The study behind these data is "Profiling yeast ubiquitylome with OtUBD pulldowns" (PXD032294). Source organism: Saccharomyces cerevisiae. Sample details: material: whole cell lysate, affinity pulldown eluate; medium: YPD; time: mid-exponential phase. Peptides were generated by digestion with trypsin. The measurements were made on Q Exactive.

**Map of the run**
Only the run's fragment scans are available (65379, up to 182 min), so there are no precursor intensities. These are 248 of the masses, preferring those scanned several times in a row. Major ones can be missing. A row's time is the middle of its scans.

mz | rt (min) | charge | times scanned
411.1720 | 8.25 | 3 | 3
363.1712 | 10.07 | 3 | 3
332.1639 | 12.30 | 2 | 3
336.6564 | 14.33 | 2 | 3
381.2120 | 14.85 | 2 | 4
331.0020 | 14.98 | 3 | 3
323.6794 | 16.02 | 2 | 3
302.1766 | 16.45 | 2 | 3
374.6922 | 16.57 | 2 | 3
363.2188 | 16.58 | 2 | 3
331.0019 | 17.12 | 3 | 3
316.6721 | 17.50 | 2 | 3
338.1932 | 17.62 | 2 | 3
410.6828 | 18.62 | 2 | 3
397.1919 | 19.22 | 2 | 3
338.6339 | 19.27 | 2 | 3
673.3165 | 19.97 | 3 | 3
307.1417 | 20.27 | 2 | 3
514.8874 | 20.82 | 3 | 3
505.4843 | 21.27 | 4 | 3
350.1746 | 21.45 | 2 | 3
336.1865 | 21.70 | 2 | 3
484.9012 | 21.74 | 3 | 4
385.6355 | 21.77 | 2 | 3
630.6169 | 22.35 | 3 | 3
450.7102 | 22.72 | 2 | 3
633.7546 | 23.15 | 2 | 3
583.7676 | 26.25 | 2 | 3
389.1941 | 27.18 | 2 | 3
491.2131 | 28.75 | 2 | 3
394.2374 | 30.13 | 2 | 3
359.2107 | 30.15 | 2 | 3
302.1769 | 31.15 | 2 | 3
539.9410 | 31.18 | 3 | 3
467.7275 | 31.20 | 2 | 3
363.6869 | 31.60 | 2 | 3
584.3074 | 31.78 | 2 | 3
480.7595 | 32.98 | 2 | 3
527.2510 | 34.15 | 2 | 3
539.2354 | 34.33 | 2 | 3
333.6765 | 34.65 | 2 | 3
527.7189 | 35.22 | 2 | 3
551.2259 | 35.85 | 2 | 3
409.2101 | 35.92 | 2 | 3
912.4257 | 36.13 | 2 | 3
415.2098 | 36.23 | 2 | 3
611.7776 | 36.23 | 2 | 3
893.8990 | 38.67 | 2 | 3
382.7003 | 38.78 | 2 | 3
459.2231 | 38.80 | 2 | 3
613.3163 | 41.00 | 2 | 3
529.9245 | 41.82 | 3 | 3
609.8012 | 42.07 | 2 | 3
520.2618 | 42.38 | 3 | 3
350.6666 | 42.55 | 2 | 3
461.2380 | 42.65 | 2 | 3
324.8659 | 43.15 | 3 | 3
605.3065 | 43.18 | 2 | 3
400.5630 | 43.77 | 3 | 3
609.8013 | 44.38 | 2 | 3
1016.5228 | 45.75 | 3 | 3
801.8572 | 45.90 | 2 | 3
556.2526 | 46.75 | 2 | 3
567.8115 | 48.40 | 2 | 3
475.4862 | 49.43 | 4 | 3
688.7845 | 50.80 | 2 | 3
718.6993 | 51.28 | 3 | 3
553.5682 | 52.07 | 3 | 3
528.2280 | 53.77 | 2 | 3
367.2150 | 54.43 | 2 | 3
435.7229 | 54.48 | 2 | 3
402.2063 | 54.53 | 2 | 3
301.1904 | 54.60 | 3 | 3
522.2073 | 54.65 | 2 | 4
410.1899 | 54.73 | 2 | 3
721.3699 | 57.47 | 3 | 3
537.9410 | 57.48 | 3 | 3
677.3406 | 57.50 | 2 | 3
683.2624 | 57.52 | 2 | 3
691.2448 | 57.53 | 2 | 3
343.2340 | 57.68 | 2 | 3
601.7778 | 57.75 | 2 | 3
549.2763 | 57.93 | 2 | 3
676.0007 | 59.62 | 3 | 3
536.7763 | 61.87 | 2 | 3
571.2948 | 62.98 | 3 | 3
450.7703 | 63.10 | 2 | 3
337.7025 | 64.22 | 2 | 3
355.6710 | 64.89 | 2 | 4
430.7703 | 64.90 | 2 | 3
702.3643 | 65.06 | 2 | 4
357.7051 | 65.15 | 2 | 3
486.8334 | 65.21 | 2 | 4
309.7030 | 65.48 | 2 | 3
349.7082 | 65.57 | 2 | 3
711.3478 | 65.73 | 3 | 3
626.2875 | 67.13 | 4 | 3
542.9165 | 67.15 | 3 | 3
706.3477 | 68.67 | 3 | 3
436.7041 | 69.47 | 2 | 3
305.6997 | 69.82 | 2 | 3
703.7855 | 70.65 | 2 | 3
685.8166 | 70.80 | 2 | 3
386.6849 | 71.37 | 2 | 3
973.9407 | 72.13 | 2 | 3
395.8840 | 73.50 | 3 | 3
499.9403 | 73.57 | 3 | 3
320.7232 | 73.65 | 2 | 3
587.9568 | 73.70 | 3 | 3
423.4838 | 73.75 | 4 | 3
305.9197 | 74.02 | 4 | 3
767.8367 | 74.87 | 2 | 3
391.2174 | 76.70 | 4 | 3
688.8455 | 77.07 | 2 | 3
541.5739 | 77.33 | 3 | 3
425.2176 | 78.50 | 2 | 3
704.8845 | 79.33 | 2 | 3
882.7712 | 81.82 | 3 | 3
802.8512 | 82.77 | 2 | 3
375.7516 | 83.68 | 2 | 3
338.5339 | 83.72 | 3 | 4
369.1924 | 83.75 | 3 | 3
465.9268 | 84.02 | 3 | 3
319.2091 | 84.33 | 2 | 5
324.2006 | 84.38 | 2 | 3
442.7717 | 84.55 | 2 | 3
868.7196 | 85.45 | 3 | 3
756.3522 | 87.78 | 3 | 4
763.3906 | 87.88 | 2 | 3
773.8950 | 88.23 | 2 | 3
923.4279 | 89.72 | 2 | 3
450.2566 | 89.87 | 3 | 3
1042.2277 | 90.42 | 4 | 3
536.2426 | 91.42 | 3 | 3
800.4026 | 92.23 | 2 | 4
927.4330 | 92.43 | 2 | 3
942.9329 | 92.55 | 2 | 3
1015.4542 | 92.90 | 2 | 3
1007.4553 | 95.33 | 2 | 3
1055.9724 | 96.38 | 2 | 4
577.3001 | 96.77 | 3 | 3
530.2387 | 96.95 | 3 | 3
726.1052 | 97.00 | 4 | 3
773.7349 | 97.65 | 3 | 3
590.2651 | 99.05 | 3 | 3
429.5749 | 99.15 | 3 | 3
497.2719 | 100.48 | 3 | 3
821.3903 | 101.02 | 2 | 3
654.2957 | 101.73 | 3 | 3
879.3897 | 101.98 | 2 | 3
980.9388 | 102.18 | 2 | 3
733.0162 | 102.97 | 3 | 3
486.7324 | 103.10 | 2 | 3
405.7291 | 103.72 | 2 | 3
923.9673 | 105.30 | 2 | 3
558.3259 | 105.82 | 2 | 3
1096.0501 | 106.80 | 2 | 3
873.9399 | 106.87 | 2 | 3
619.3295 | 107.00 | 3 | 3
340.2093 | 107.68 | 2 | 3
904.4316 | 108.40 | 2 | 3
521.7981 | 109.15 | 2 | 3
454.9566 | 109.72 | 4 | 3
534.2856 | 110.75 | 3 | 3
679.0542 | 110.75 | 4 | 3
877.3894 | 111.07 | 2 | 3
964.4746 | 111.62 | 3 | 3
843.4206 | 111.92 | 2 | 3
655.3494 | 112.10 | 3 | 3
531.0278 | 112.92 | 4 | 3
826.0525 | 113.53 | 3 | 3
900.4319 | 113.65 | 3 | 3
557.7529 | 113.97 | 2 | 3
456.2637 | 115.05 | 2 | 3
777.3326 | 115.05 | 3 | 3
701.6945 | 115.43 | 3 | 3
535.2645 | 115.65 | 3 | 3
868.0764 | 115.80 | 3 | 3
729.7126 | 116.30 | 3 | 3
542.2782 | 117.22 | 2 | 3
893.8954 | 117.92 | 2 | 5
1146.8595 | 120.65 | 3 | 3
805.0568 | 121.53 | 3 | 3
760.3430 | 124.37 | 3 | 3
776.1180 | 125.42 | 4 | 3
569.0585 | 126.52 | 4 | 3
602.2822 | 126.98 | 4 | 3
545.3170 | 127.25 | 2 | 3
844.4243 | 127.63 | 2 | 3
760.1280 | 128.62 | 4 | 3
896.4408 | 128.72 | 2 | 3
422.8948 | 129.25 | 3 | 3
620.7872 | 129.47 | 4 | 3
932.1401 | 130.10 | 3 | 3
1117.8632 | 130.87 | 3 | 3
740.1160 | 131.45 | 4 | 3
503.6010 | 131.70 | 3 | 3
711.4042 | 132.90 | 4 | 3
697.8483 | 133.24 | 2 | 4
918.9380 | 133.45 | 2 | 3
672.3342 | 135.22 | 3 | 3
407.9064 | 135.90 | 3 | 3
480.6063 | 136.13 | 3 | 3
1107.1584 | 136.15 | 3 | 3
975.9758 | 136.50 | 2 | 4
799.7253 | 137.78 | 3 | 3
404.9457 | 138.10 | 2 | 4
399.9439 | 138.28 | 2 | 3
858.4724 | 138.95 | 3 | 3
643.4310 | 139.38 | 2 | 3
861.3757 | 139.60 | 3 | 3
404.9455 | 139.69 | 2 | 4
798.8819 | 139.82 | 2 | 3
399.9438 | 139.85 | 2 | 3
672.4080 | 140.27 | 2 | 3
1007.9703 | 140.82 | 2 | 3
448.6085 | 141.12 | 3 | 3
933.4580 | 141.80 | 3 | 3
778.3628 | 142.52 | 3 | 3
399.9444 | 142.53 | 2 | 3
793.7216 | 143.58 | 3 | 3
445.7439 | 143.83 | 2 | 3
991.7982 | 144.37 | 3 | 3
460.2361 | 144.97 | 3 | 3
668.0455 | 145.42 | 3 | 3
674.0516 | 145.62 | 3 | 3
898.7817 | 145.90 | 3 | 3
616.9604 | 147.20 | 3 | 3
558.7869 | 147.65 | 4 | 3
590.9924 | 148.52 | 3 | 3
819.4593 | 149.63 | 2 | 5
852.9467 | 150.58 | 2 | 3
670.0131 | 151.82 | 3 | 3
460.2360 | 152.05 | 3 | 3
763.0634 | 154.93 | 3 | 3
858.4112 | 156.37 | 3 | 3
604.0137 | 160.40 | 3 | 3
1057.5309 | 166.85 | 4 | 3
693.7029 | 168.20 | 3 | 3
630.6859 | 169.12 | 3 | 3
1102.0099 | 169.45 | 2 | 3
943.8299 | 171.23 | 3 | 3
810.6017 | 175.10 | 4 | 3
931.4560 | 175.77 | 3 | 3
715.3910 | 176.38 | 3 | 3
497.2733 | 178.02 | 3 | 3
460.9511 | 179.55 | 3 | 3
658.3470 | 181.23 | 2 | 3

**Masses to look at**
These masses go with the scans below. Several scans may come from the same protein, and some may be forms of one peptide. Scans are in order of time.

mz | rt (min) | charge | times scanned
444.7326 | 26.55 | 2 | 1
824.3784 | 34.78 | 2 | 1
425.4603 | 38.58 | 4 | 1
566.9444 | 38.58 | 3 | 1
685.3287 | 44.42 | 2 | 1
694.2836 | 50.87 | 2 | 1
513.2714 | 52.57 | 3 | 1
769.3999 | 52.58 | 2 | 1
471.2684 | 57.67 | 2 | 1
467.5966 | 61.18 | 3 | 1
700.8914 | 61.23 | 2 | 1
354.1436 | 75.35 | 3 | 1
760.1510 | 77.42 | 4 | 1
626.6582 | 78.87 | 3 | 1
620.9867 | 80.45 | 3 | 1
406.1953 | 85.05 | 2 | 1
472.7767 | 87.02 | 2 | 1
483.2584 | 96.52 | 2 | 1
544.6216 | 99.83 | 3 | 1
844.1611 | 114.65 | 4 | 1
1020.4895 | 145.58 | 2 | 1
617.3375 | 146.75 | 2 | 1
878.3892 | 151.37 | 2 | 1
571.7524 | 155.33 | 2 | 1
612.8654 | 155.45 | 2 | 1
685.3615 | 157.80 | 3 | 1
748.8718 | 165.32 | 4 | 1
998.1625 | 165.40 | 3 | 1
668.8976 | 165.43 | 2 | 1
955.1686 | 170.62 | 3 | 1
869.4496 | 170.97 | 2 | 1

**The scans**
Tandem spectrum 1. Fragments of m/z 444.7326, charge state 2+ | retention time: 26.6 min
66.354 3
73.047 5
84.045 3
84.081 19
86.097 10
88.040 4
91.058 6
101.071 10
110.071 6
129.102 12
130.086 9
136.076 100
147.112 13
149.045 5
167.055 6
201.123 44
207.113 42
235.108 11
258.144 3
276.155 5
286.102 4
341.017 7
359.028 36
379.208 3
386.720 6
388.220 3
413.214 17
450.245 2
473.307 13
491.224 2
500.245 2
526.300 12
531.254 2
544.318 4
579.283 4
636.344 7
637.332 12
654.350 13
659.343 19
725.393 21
Peak assignments: 147.112 (y1 +K), 276.155 (y2 +E), 413.214 (y3 +H), 526.300 (y4 +I), 654.350 (y5 +Q), 725.393 (y6 +A), 235.108 (b2 +YA), 129.102 (y1-H2O), 130.086 (y1-NH3), 258.144 (y2-H2O), 636.344 (y5-H2O), 637.332 (y5-NH3), 207.113 (a2), 379.208 (internal QIH), 450.245 (internal AQIH), 84.045 (imm(E-H2O)), 84.081 (imm(K-NH3)), 86.097 (imm(L/I)), 101.071 (imm(Q)), 110.071 (imm(H)), 136.076 (imm(Y))
Possible identities:
- YAQIHEK (99%)
From: Asparagine synthetase [glutamine-hydrolyzing] 1 (ASN1, P49089)

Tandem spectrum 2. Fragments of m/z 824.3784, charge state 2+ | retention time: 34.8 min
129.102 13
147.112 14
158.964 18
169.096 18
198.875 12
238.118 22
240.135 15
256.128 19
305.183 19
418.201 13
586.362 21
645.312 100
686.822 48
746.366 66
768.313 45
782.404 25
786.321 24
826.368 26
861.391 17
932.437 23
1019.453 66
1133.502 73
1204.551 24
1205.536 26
Peak assignments: 147.112 (y1 +K), 305.183 (y3 +TG), 645.312 (y6 +PNE), 746.366 (y7 +T), 861.391 (y8 +D), 932.437 (y9 +A), 1019.453 (y10 +S), 1133.502 (y11 +N), 1204.551 (y12 +A), 686.822 (y14^2+ +PA), 129.102 (y1-H2O), 169.096 (internal PA), 238.118 (internal SPA-H2O), 240.135 (internal PAA), 256.128 (internal SPA)
Possible identities:
- STSPAANSADTPNETGK (99%)
From: Actin-related protein 4 (ARP4, P80428)

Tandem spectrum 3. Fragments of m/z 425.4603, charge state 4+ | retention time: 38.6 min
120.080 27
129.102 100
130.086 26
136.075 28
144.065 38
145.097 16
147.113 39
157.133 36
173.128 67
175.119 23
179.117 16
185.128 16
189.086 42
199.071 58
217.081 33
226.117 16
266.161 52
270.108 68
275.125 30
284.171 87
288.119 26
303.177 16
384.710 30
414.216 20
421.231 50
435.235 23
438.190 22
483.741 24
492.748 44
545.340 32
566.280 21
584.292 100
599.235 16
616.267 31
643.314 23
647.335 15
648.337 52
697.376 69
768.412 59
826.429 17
Peak assignments: 147.113 (y1 +K), 284.171 (y2 +H), 421.231 (y3 +H), 584.292 (y4 +Y), 697.376 (y5 +I), 768.412 (y6 +A), 384.710 (y6^2+), 435.235 (y7^2+ +T), 492.748 (y8^2+ +D), 616.267 (b6), 129.102 (y1-H2O), 130.086 (y1-NH3), 266.161 (y2-H2O), 566.280 (y4-H2O), 483.741 (y8-H2O^2+), 599.235 (b6-NH3), 157.133 (internal AI-CO), 185.128 (internal AI), 189.086 (internal DT-CO), 199.071 (internal DT-H2O), 217.081 (internal DT), 270.108 (internal DTA-H2O), 275.125 (internal HH), 288.119 (internal DTA), 414.216 (internal IYH), 438.190 (internal YHH), 136.075 (imm(Y))
Possible identities:
- NSKNDGVDTAIYHHK (99%)
From: Transcription elongation factor S-II (DST1, P07273)

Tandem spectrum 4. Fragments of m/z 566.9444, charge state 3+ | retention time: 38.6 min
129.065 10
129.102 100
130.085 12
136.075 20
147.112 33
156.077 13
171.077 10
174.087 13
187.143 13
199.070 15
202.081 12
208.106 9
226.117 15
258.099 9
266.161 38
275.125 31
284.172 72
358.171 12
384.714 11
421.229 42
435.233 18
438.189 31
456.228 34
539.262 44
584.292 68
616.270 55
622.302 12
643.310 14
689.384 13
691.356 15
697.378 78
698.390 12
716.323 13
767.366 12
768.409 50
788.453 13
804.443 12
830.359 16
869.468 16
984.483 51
The same neutral mass as scan 3, in a different charge state and at about the same time. Recurring here: scan 3's y1, y2, y3, y4, y5, y6, y6^2+ and y7^2+.
Peak assignments: 147.112 (y1 +K), 284.172 (y2 +H), 421.229 (y3 +H), 584.292 (y4 +Y), 697.378 (y5 +I), 768.409 (y6 +A), 384.714 (y6^2+), 869.468 (y7 +T), 435.233 (y7^2+), 984.483 (y8 +D), 202.081 (b2 +NS), 616.270 (b6), 358.171 (b7^2+ +V), 830.359 (b8 +D), 129.102 (y1-H2O), 130.085 (y1-NH3), 266.161 (y2-H2O), 174.087 (a2), 275.125 (internal HH), 438.189 (internal YHH), 136.075 (imm(Y))
Possible identities:
- NSKNDGVDTAIYHHK (99%)
From: Transcription elongation factor S-II (DST1, P07273)

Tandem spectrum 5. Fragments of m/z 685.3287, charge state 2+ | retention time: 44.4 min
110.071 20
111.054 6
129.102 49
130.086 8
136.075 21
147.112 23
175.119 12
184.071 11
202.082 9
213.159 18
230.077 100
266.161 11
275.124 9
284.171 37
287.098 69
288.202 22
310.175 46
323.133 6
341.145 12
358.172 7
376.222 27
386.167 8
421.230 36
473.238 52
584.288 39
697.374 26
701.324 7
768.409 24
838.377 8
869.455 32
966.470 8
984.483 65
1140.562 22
Compared with scan 4, the neutral mass is about 329.17 Da lighter. Recurring here: scan 4's y1, y2, y3, y4, y5, y6, y7 and y8. Shifted by that mass: that scan's b6 to 287.098 (b3 here).
Peak assignments: 147.112 (y1 +K), 284.171 (y2 +H), 421.230 (y3 +H), 584.288 (y4 +Y), 697.374 (y5 +I), 768.409 (y6 +A), 869.455 (y7 +T), 984.483 (y8 +D), 1140.562 (y10 +GV), 230.077 (b2 +ND), 287.098 (b3 +G), 386.167 (b4 +V), 129.102 (y1-H2O), 130.086 (y1-NH3), 266.161 (y2-H2O), 966.470 (y8-H2O), 202.082 (a2), 358.172 (a4), 275.124 (internal HH), 110.071 (imm(H)), 136.075 (imm(Y))
Possible identities:
- NDGVDTAIYHHK (99%)
From: Transcription elongation factor S-II (DST1, P07273)

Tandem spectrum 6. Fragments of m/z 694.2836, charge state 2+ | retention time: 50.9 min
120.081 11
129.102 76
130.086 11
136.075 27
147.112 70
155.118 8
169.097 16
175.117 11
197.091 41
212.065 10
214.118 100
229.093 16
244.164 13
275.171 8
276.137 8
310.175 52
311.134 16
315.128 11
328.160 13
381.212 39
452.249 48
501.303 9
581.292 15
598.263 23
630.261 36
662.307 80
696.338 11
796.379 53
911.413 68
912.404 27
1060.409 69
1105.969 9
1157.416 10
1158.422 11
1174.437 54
Peak assignments: 147.112 (y1 +K), 310.175 (y2 +Y), 381.212 (y3 +A), 452.249 (y4 +A), 581.292 (y5 +E), 796.379 (y7 +TN), 911.413 (y8 +D), 1060.409 (y9 +C[+45.9877]), 1174.437 (y10 +N), 214.118 (b2 +VN), 328.160 (b3 +N), 129.102 (y1-H2O), 130.086 (y1-NH3), 1157.416 (y10-NH3), 197.091 (b2-NH3), 311.134 (b3-NH3), 229.093 (internal NN), 315.128 (internal NEA), 136.075 (imm(Y)), 1158.422 (y10-NH3 iso1)
Possible identities:
- VNNC[+45.9877]DTNEAAYK (99%)
From: Transcription elongation factor S-II (DST1, P07273)

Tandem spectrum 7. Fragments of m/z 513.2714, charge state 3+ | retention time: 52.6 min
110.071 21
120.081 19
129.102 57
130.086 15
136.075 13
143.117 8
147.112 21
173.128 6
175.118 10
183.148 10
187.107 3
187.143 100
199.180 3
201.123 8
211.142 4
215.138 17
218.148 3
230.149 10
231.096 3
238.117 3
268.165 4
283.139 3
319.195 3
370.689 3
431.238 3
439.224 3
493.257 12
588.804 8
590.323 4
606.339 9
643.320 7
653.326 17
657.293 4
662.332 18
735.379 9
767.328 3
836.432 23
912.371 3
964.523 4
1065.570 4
Peak assignments: 147.112 (y1 +K), 218.148 (y2 +A), 319.195 (y3 +T), 493.257 (y5 +SS), 606.339 (y6 +L), 735.379 (y7 +E), 836.432 (y8 +T), 964.523 (y9 +K), 1065.570 (y10 +T), 662.332 (y12^2+ +EE), 215.138 (b2 +TL), 129.102 (y1-H2O), 130.086 (y1-NH3), 201.123 (y2-NH3), 588.804 (y11-H2O^2+), 653.326 (y12-H2O^2+), 187.143 (a2), 230.149 (internal TK), 231.096 (internal ET)
Possible identities:
- TLEETKTELSSTAK (99%)
From: Actin-related protein 4 (ARP4, P80428)

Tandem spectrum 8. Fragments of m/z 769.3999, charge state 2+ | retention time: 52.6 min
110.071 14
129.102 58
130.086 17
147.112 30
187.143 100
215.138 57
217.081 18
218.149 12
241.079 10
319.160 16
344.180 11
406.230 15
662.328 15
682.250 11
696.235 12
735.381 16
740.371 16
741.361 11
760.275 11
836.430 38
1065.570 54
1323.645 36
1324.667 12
Same neutral mass as scan 7, at another charge and at about the same time. Recurring here: that scan's b2, y1, y2, y7, y8, y10 and y12^2+.
Peak assignments: 147.112 (y1 +K), 218.149 (y2 +A), 406.230 (y4 +ST), 735.381 (y7 +ELS), 836.430 (y8 +T), 1065.570 (y10 +TK), 1323.645 (y12 +EE), 662.328 (y12^2+), 215.138 (b2 +TL), 344.180 (b3 +E), 129.102 (y1-H2O), 130.086 (y1-NH3), 187.143 (a2)
Possible identities:
- TLEETKTELSSTAK (99%)
From: Actin-related protein 4 (ARP4, P80428)

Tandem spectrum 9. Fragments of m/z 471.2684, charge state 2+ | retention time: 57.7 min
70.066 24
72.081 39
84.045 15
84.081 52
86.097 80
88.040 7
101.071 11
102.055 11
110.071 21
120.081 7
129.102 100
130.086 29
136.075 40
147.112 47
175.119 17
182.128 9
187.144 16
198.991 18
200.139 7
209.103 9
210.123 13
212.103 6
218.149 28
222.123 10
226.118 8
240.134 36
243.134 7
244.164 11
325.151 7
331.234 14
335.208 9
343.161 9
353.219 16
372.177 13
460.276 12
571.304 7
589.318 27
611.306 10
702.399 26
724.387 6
Peak assignments: 147.112 (y1 +K), 218.149 (y2 +A), 331.234 (y3 +I), 460.276 (y4 +E), 589.318 (y5 +E), 702.399 (y6 +I), 240.134 (b2 +[-17.0265]-QK), 353.219 (b3 +I), 611.306 (b5 +EE), 724.387 (b6 +I), 129.102 (y1-H2O), 130.086 (y1-NH3), 200.139 (y2-H2O), 571.304 (y5-H2O), 222.123 (b2-H2O), 335.208 (b3-H2O), 84.045 (a1), 243.134 (internal IE), 372.177 (internal IEE), 84.081 (imm(K-NH3)), 86.097 (imm(L/I)), 101.071 (imm(Q)), 102.055 (imm(E))
Possible identities:
- [-17.0265]-QKIEEIAK (99%)
From: Transcription elongation factor S-II (DST1, P07273)

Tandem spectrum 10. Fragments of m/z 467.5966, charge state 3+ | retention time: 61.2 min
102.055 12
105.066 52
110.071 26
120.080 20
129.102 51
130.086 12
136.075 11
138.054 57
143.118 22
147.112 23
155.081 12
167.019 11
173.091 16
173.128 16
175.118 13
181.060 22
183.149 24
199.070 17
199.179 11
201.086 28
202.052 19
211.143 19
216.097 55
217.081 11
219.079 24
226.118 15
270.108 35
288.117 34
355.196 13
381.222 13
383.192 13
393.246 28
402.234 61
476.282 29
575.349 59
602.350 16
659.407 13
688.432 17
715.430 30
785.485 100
Peak assignments: 147.112 (y1 +K), 476.282 (y4 +SNK), 575.349 (y5 +V), 688.432 (y6 +I), 785.485 (y7 +P), 393.246 (y7^2+), 216.097 (b2 +SQ), 129.102 (y1-H2O), 130.086 (y1-NH3), 199.070 (b2-NH3), 270.108 (b3-NH3), 288.117 (internal AES), 102.055 (imm(E))
Possible identities:
- SQAESLPIVSNKK (99%)
From: DNA-directed RNA polymerase I subunit RPA43 (RPA43, P46669)

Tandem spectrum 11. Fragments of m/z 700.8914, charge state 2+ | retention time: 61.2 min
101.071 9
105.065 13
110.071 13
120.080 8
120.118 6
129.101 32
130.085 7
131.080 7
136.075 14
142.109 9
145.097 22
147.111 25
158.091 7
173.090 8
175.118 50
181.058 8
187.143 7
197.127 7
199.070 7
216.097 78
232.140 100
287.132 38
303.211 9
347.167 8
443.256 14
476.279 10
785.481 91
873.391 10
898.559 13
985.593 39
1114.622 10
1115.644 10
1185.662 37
The same neutral mass as scan 10, in a different charge state and at about the same time. Recurring here: scan 10's b2, y1, y4 and y7.
Peak assignments: 147.111 (y1 +K), 476.279 (y4 +SNK), 785.481 (y7 +PIV), 898.559 (y8 +L), 985.593 (y9 +S), 1185.662 (y11 +AE), 216.097 (b2 +SQ), 287.132 (b3 +A), 129.101 (y1-H2O), 130.085 (y1-NH3), 199.070 (b2-NH3), 101.071 (imm(Q))
Possible identities:
- SQAESLPIVSNKK (99%)
From: DNA-directed RNA polymerase I subunit RPA43 (RPA43, P46669)

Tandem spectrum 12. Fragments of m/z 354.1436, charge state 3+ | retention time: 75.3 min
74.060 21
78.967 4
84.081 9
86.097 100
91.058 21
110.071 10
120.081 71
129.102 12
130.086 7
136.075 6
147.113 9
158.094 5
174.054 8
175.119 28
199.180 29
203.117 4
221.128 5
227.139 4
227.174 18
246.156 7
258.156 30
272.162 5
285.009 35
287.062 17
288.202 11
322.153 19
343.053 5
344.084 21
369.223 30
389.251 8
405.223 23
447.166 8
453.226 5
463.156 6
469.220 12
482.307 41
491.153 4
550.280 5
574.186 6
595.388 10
Peak assignments: 175.119 (y1 +R), 322.153 (y2 +M[+15.9949]), 469.220 (y3 +F), 287.062 (b2 +C[+45.9877]H), 344.084 (b3 +G), 491.153 (b4 +F), 158.094 (y1-NH3), 258.156 (y2-CH4SO), 405.223 (y3-CH4SO), 574.186 (b5-H2O), 463.156 (a4), 74.060 (imm(T)), 110.071 (imm(H)), 120.081 (imm(F))
Possible identities:
- C[+45.9877]HGFTFM[+15.9949]R (99%)
From: Pyruvate dehydrogenase E1 component subunit alpha, mitochondrial (PDA1, P16387)

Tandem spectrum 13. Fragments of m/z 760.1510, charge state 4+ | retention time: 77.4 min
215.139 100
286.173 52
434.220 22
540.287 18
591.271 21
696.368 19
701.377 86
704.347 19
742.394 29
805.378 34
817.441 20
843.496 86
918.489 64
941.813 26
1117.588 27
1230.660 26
Peak assignments: 434.220 (y4), 701.377 (y7 +PAV), 1117.588 (y11), 1230.660 (y12 +L), 215.139 (b2 +TI), 286.173 (b3 +A)
Possible identities:
- TIASPQRPLSGQNVNNELSNSKPAVSAEK at M+1 (55%)
- anything else (45%)
From: HMG2-induced ER-remodeling protein 1 (HER1, Q12276), if the peptide is right

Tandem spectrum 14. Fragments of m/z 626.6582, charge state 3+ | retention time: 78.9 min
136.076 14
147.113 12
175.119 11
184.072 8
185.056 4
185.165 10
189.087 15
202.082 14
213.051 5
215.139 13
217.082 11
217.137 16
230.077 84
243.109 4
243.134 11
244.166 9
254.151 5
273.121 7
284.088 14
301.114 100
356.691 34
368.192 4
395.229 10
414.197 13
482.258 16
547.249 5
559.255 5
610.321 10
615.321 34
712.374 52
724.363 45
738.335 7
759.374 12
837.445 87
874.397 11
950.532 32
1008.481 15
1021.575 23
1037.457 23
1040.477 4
Peak assignments: -
Possible identities: none found

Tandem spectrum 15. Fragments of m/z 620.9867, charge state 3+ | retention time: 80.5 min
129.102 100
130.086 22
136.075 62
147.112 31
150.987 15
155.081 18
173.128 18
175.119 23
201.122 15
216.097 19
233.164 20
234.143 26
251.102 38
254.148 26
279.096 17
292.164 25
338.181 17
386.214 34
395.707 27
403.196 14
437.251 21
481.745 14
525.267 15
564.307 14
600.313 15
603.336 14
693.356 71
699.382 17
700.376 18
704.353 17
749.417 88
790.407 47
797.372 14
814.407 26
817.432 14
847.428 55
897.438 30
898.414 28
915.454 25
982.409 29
Peak assignments: 147.112 (y1 +K), 525.267 (y4 +SYQ), 693.356 (y6 +PA), 790.407 (y7 +P), 395.707 (y7^2+), 847.428 (y8 +G), 201.122 (b2 +LS), 338.181 (b3 +H), 437.251 (b4 +V), 600.313 (b5 +Y), 699.382 (b6 +V), 814.407 (b7 +D), 915.454 (b8 +T), 129.102 (y1-H2O), 130.086 (y1-NH3), 897.438 (b8-H2O), 173.128 (a2), 155.081 (internal GP), 251.102 (internal SY), 254.148 (internal VGP), 136.075 (imm(Y))
Possible identities:
- LSHVYVDTVGPPASYQK (99%)
From: Ribonuclease H2 subunit A (RNH201, P53942)

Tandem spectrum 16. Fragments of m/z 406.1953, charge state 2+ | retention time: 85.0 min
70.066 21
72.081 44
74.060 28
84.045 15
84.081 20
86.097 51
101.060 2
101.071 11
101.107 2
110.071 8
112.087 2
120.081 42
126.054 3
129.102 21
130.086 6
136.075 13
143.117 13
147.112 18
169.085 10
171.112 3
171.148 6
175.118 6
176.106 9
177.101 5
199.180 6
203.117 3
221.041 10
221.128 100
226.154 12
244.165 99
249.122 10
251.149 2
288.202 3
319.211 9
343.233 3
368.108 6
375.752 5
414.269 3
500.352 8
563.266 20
Peak assignments: 147.112 (y1 +K), 244.165 (y2 +P), 343.233 (y3 +V), 414.269 (y4 +A), 563.266 (y5 +C[+45.9877]), 249.122 (b2 +TF), 129.102 (y1-H2O), 130.086 (y1-NH3), 226.154 (y2-H2O), 74.060 (a1), 221.128 (a2), 143.117 (internal AV-CO), 171.112 (internal AV), 221.041 (internal C[+45.9877]A), 368.108 (internal FC[+45.9877]A), 70.066 (imm(P)), 72.081 (imm(V)), 84.081 (imm(K-NH3)), 101.107 (imm(K)), 120.081 (imm(F))
Possible identities:
- TFC[+45.9877]AVPK (99%)
From: AP-1 complex subunit gamma-1 (APL4, Q12028)

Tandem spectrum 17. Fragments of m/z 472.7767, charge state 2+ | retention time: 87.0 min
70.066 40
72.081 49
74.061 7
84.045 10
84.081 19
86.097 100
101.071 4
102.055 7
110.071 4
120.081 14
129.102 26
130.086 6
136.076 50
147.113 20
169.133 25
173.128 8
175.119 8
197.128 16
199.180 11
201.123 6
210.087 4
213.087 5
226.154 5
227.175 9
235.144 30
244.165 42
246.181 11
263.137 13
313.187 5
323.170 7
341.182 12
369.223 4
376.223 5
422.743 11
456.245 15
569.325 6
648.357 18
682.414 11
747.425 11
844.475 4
Peak assignments: 147.113 (y1 +K), 244.165 (y2 +P), 456.245 (y4 +PD), 569.325 (y5 +L), 682.414 (y6 +I), 263.137 (b2 +YV), 376.223 (b3 +I), 129.102 (y1-H2O), 130.086 (y1-NH3), 226.154 (y2-H2O), 341.182 (y3-H2O), 235.144 (a2), 199.180 (internal IL-CO), 213.087 (internal PD), 227.175 (internal IL), 70.066 (imm(P)), 72.081 (imm(V)), 84.081 (imm(K-NH3)), 86.097 (imm(L/I)), 136.076 (imm(Y))
Possible identities:
- YVILPDPK (99%)
From: Alpha-1,3-mannosyltransferase MNN1 (MNN1, P39106)

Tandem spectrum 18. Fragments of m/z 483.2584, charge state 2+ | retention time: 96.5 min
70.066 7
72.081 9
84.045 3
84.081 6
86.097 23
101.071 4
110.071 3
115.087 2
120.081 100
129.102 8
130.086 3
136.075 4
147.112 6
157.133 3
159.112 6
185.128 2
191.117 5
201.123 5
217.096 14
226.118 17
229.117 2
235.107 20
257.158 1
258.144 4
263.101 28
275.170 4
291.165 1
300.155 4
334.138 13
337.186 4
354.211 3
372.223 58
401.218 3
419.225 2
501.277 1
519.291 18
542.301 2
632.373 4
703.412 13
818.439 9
Peak assignments: 147.112 (y1 +K), 275.170 (y2 +Q), 372.223 (y3 +P), 519.291 (y4 +F), 632.373 (y5 +L), 703.412 (y6 +A), 818.439 (y7 +D), 263.101 (b2 +FD), 334.138 (b3 +A), 129.102 (y1-H2O), 130.086 (y1-NH3), 257.158 (y2-H2O), 258.144 (y2-NH3), 354.211 (y3-H2O), 501.277 (y4-H2O), 235.107 (a2), 157.133 (internal AL-CO), 185.128 (internal AL), 226.118 (internal PQ), 300.155 (internal DAL), 70.066 (imm(P)), 84.045 (imm(Q-NH3)), 84.081 (imm(K-NH3)), 86.097 (imm(L/I)), 101.071 (imm(Q)), 120.081 (imm(F))
Possible identities:
- FDALFPQK (99%)
From: Asparagine synthetase [glutamine-hydrolyzing] 1 (ASN1, P49089)

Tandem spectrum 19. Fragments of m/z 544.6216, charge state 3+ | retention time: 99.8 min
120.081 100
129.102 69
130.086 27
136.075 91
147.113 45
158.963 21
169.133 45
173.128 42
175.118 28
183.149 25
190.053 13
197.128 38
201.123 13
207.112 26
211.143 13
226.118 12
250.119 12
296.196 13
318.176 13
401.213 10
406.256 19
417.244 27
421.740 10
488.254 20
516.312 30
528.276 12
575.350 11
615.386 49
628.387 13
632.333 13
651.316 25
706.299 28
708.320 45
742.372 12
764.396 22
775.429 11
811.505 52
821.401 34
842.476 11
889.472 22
Peak assignments: -
Possible identities: unknown
Seems to contain ions of: VKDSDYIPVVVVGNK, 3+, precursor 544.64. Ions: 147.113 (y1), 318.176 (y3), 417.244 (y4), 516.312 (y5), 615.386 (y6), 708.320 (b6), 811.505 (y8), 821.401 (b7)

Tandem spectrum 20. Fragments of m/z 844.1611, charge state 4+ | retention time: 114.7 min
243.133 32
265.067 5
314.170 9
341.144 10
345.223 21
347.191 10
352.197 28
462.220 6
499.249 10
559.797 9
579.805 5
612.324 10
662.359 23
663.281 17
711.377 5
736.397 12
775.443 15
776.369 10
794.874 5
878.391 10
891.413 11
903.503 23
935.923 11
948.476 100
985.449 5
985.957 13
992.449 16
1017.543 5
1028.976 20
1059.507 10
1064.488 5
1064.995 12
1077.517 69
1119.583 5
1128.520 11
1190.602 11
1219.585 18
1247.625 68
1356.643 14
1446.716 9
Peak assignments: 347.191 (y3 +AEK), 462.220 (y4 +D), 663.281 (y6 +SN), 776.369 (y7 +I), 891.413 (y8 +D), 992.449 (y9 +T), 1219.585 (y11 +NL), 1356.643 (y12 +H), 935.923 (y17^2+), 985.449 (y18^2+ +V), 1028.976 (y19^2+ +S), 1064.488 (y20^2+ +A), 1128.520 (y22^2+ +GA), 352.197 (b3 +TLH), 662.359 (b6 +PVN), 775.443 (b7 +L), 903.503 (b8 +Q), 1017.543 (b9 +N), 559.797 (b10^2+ +T), 579.805 (b11-NH3^2+), 1064.995 (y20^2+ iso1)
Possible identities:
- TLHPVNLQNTGAASVDNDGLHNLTDISNDAEK (99%)
From: Cell division control protein 4 (CDC4, P07834)

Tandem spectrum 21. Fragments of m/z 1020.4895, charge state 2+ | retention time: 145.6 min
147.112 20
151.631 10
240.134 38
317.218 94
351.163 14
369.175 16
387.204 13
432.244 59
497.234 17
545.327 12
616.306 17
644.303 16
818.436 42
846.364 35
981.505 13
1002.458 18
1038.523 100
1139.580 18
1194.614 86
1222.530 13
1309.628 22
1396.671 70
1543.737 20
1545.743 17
Peak assignments: 147.112 (y1 +K), 317.218 (y3 +GL), 432.244 (y4 +D), 545.327 (y5 +I), 818.436 (y7 +SW), 981.505 (y8 +Y), 1038.523 (y9 +G), 1194.614 (y11 +GV), 1309.628 (y12 +D), 1396.671 (y13 +S), 1543.737 (y14 +F), 240.134 (b2 +[-17.0265]-QK), 369.175 (b3 +E), 497.234 (b4 +Q), 644.303 (b5 +F), 846.364 (b7 +SD), 1002.458 (b9 +GV), 1222.530 (b11 +GY), 351.163 (b3-H2O), 616.306 (a5), 387.204 (internal SWI)
Possible identities:
- [-17.0265]-QKEQFSDGVGYSWIDGLK (99%)
From: Asparagine synthetase [glutamine-hydrolyzing] 1 (ASN1, P49089)

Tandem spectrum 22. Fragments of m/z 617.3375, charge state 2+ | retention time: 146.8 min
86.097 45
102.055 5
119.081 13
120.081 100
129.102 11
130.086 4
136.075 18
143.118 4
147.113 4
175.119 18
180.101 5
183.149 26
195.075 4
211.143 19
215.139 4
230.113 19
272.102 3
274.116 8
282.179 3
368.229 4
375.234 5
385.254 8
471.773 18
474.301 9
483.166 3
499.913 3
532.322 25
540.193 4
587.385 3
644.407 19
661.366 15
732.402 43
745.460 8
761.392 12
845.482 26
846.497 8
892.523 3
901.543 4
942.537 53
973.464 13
Peak assignments: 175.119 (y1 +R), 385.254 (y3 +PL), 532.322 (y4 +F), 661.366 (y5 +E), 732.402 (y6 +A), 845.482 (y7 +L), 942.537 (y8 +P), 471.773 (y8^2+), 368.229 (y3-NH3), 274.116 (b3-H2O), 183.149 (internal PL-CO), 211.143 (internal PL), 282.179 (internal PLA), 86.097 (imm(L/I)), 102.055 (imm(E)), 120.081 (imm(F))
Possible identities:
- GSFPLAEFPLR (99%)
From: Cell division control protein 4 (CDC4, P07834)

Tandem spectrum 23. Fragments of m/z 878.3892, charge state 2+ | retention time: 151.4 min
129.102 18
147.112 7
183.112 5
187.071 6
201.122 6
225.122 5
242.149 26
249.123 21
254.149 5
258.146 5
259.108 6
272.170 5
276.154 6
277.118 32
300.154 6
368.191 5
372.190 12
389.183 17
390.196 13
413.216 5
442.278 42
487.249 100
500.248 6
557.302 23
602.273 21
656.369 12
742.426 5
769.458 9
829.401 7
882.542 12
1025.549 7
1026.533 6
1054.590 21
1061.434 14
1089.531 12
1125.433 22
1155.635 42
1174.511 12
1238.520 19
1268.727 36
Peak assignments: 147.112 (y1 +K), 276.154 (y2 +E), 487.249 (y4 +PN), 602.273 (y5 +D), 829.401 (y7 +NI), 1125.433 (y9 +C[+45.9877]M[+15.9949]), 1238.520 (y10 +L), 277.118 (b2 +EF), 390.196 (b3 +L), 129.102 (y1-H2O), 258.146 (y2-H2O), 1061.434 (y9-CH4SO), 1174.511 (y10-CH4SO), 259.108 (b2-H2O), 372.190 (b3-H2O), 500.248 (b4-H2O), 249.123 (a2), 242.149 (internal LQ)
Possible identities:
- EFLQLC[+45.9877]M[+15.9949]NIDPNEK (99%)
From: Asparagine synthetase [glutamine-hydrolyzing] 1 (ASN1, P49089)
Probably co-isolated: VTMGVITGDILVDGIPR, 2+, precursor 878.48. Ions: 201.122 (b2), 272.170 (y2), 389.183 (b4), 442.278 (y4), 557.302 (y5), 656.369 (y6), 769.458 (y7), 882.542 (y8), 1054.590 (y10), 1155.635 (y11)

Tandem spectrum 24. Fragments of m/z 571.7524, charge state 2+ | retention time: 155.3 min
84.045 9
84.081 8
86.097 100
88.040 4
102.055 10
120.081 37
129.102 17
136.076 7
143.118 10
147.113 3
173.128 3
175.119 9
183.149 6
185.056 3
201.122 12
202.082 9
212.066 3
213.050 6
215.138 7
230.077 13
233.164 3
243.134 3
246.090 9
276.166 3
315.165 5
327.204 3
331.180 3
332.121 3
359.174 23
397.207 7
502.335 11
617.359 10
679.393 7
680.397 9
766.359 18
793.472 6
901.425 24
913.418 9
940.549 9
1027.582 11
Peak assignments: 175.119 (y1 +R), 276.166 (y2 +T), 502.335 (y4 +LL), 617.359 (y5 +D), 766.359 (y6 +C[+45.9877]), 913.418 (y7 +F), 230.077 (b2 +DN), 212.066 (b2-H2O), 213.050 (b2-NH3), 88.040 (a1), 202.082 (a2), 215.138 (internal LT), 86.097 (imm(L/I)), 120.081 (imm(F))
Possible identities:
- DNFC[+45.9877]DLLTR (99%)
From: AP-1 complex subunit gamma-1 (APL4, Q12028)

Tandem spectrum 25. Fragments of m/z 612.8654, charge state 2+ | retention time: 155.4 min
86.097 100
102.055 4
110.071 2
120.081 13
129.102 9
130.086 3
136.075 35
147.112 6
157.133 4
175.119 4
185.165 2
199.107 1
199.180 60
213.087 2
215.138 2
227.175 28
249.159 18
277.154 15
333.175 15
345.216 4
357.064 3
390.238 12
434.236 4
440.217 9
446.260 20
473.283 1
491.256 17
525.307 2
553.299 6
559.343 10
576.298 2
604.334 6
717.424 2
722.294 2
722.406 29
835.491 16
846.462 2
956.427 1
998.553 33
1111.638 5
Peak assignments: 147.112 (y1 +K), 333.175 (y3 +GE), 446.260 (y4 +L), 559.343 (y5 +I), 722.406 (y6 +Y), 835.491 (y7 +L), 998.553 (y8 +Y), 1111.638 (y9 +L), 227.175 (b2 +LL), 390.238 (b3 +Y), 129.102 (y1-H2O), 130.086 (y1-NH3), 199.180 (a2), 249.159 (internal LY-CO), 277.154 (internal LY), 440.217 (internal YLY), 553.299 (internal LYLY), 86.097 (imm(L/I)), 102.055 (imm(E)), 136.075 (imm(Y))
Possible identities:
- LLYLYILGEK (99%)
From: AP-1 complex subunit gamma-1 (APL4, Q12028)

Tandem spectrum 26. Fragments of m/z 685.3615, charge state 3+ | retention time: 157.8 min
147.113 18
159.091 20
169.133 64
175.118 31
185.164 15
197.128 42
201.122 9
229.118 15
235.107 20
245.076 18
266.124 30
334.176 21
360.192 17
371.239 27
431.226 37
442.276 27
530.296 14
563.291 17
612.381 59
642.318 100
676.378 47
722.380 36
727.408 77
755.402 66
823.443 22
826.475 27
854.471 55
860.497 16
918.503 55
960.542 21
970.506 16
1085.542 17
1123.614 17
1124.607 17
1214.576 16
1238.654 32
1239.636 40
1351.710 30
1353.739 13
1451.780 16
Peak assignments: 175.118 (y1 +R), 371.239 (y3 +PV), 442.276 (y4 +A), 612.381 (y6 +GL), 727.408 (y7 +D), 266.124 (b2 +HQ), 563.291 (b5 +PSI), 676.378 (b6 +I), 823.443 (b7 +F), 970.506 (b8 +F), 1085.542 (b9 +D), 1214.576 (b10 +E)
Possible identities:
- HQPSIIFFDEIDGLAPVR (99%)
From: ATPase histone chaperone YTA7 (YTA7, P40340)

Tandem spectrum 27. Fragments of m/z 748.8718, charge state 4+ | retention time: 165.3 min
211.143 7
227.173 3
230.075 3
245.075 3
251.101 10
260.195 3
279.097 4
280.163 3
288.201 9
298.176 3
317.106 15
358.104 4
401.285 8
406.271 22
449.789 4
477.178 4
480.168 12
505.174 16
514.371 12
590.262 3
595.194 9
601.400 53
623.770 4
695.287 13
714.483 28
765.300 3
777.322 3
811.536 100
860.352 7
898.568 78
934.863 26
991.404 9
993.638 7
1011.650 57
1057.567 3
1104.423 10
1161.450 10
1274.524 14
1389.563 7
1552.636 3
Peak assignments: 288.201 (y2 +LR), 401.285 (y3 +L), 514.371 (y4 +L), 601.400 (y5 +S), 714.483 (y6 +L), 811.536 (y7 +P), 406.271 (y7^2+), 898.568 (y8 +S), 449.789 (y8^2+), 1011.650 (y9 +L), 860.352 (b7), 1104.423 (b9 +ED), 1161.450 (b10 +G), 1274.524 (b11 +I), 1389.563 (b12 +D), 695.287 (b12^2+), 934.863 (b16^2+), 991.404 (b17^2+ +I), 993.638 (y9-H2O), 211.143 (internal PL), 227.173 (internal IL), 230.075 (internal ND), 245.075 (internal DE), 251.101 (internal YS), 279.097 (internal DY), 280.163 (internal LSP-H2O), 298.176 (internal LSP), 317.106 (internal SND), 480.168 (internal DYSN)
Possible identities:
- KKDEDEDEDGIDYSNDILSPLSLLLR (99%)
From: AP-1 complex subunit gamma-1 (APL4, Q12028)

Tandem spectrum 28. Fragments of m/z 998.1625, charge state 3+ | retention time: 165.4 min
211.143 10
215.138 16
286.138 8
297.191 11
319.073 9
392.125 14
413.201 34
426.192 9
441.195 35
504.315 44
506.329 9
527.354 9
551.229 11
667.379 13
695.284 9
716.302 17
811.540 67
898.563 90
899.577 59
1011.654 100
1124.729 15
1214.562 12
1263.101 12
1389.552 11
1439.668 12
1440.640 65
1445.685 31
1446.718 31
Same neutral mass as scan 27, in a different charge state and at about the same time. Shared peaks include scan 27's b12, b12^2+, y7, y8 and y9.
Peak assignments: 811.540 (y7), 898.563 (y8 +S), 1011.654 (y9 +L), 506.329 (y9^2+), 1124.729 (y10 +I), 1389.552 (b12), 695.284 (b12^2+), 286.138 (internal DGI)
Possible identities:
- KKDEDEDEDGIDYSNDILSPLSLLLR (60%)
- anything else (40%)
From: AP-1 complex subunit gamma-1 (APL4, Q12028), if the peptide is right

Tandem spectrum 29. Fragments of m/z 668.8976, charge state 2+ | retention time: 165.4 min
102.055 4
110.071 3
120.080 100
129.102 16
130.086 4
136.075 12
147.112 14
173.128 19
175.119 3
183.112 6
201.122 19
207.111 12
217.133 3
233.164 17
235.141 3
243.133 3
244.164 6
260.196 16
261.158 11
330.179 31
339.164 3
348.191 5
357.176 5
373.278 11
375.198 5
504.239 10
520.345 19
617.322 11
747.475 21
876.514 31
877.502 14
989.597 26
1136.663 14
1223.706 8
Peak assignments: 147.112 (y1 +K), 260.196 (y2 +L), 373.278 (y3 +I), 520.345 (y4 +F), 747.475 (y6 +NI), 876.514 (y7 +E), 989.597 (y8 +L), 1136.663 (y9 +F), 1223.706 (y10 +S), 201.122 (b2 +LS), 348.191 (b3 +F), 129.102 (y1-H2O), 130.086 (y1-NH3), 183.112 (b2-H2O), 330.179 (b3-H2O), 173.128 (a2), 233.164 (internal FL-CO), 243.133 (internal LE), 261.158 (internal FL), 339.164 (internal LEN-H2O), 357.176 (internal LEN), 375.198 (internal NIF), 504.239 (internal FLEN), 102.055 (imm(E)), 120.080 (imm(F))
Possible identities:
- LSFLENIFILK (99%)
From: Cell division control protein 4 (CDC4, P07834)

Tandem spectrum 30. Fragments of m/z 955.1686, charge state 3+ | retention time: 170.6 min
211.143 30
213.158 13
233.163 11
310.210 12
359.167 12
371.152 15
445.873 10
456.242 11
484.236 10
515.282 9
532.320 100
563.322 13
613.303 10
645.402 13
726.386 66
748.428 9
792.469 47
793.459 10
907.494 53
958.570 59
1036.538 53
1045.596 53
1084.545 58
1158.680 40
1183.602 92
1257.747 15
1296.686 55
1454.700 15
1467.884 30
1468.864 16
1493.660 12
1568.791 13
Peak assignments: 532.320 (y4), 645.402 (y5 +L), 792.469 (y6 +F), 907.494 (y7 +D), 1036.538 (y8 +E), 1183.602 (y9 +F), 1296.686 (y10 +L), 563.322 (b5), 726.386 (b6 +Y), 1084.545 (b9 +PNF), 1454.700 (b13), 211.143 (internal LP), 359.167 (internal PNF), 371.152 (internal PSEG), 484.236 (internal PSEGI)
Possible identities:
- LALHQYPNFPSEGILFEDFLPIFR (90%)
From: Adenine phosphoribosyltransferase 1 (APT1, P49435)

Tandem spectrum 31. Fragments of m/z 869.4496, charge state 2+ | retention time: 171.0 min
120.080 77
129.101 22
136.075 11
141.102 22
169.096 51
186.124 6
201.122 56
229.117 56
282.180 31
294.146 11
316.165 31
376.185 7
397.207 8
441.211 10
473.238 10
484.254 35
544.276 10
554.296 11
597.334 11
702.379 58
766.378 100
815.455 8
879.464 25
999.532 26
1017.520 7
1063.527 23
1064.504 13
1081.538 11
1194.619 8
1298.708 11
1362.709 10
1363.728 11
Peak assignments: -
Possible identities: no confident match

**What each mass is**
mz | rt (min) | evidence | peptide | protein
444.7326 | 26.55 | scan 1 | YAQIHEK | ASN1
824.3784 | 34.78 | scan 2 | STSPAANSADTPNETGK | ARP4
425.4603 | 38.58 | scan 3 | NSKNDGVDTAIYHHK | DST1
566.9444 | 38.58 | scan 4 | NSKNDGVDTAIYHHK | DST1
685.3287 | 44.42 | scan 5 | NDGVDTAIYHHK | DST1
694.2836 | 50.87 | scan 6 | VNNC[+45.9877]DTNEAAYK | DST1
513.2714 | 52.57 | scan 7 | TLEETKTELSSTAK | ARP4
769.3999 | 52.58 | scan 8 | TLEETKTELSSTAK | ARP4
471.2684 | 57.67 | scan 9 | [-17.0265]-QKIEEIAK | DST1
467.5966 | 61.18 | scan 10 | SQAESLPIVSNKK | RPA43
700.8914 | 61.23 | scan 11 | SQAESLPIVSNKK | RPA43
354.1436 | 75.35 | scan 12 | C[+45.9877]HGFTFM[+15.9949]R | PDA1
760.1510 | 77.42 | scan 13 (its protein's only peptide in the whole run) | TIASPQRPLSGQNVNNELSNSKPAVSAEK at M+1 (uncertain) | HER1, if the peptide is right (rests on one peptide)
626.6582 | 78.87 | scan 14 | unknown | -
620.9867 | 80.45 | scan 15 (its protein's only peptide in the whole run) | LSHVYVDTVGPPASYQK | RNH201 (rests on one peptide)
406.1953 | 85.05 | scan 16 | TFC[+45.9877]AVPK | APL4
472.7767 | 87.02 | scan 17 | YVILPDPK | MNN1
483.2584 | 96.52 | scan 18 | FDALFPQK | ASN1
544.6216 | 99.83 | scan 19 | unknown | -
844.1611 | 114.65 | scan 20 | TLHPVNLQNTGAASVDNDGLHNLTDISNDAEK | CDC4
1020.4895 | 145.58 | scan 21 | [-17.0265]-QKEQFSDGVGYSWIDGLK | ASN1
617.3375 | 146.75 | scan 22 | GSFPLAEFPLR | CDC4
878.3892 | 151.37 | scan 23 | EFLQLC[+45.9877]M[+15.9949]NIDPNEK | ASN1
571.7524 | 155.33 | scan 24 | DNFC[+45.9877]DLLTR | APL4
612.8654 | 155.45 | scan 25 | LLYLYILGEK | APL4
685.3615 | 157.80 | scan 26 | HQPSIIFFDEIDGLAPVR | YTA7
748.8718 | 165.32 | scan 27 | KKDEDEDEDGIDYSNDILSPLSLLLR | APL4
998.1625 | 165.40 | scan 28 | KKDEDEDEDGIDYSNDILSPLSLLLR (uncertain) | APL4, if the peptide is right
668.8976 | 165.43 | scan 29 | LSFLENIFILK | CDC4
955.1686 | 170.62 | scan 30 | LALHQYPNFPSEGILFEDFLPIFR | APT1
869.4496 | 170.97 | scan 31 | unknown | -

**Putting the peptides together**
- Scans 1, 18, 21 and 23: 4 peptides of Asparagine synthetase [glutamine-hydrolyzing] 1 (ASN1, P49089). These scans cover residues 427-440, 478-495, 531-538 and 563-569 of its 572 residues.
- Scans 2, 7 and 8: 2 peptides of Actin-related protein 4 (ARP4, P80428). These scans cover residues 254-267 and 351-367 of its 489 residues.
- Scans 3, 4, 5, 6 and 9: 4 peptides of Transcription elongation factor S-II (DST1, P07273). These scans cover residues 133-147, 185-196 and 243-250 of its 309 residues.
- Scans 16, 24, 25 and 27: 4 peptides of AP-1 complex subunit gamma-1 (APL4, Q12028). These scans cover residues 53-62, 214-239, 295-303 and 764-770 of its 832 residues. Scan 28 may belong here too.
- Scans 20, 22 and 29: 3 peptides of Cell division control protein 4 (CDC4, P07834). These scans cover residues 2-12, 91-122 and 353-363 of its 779 residues.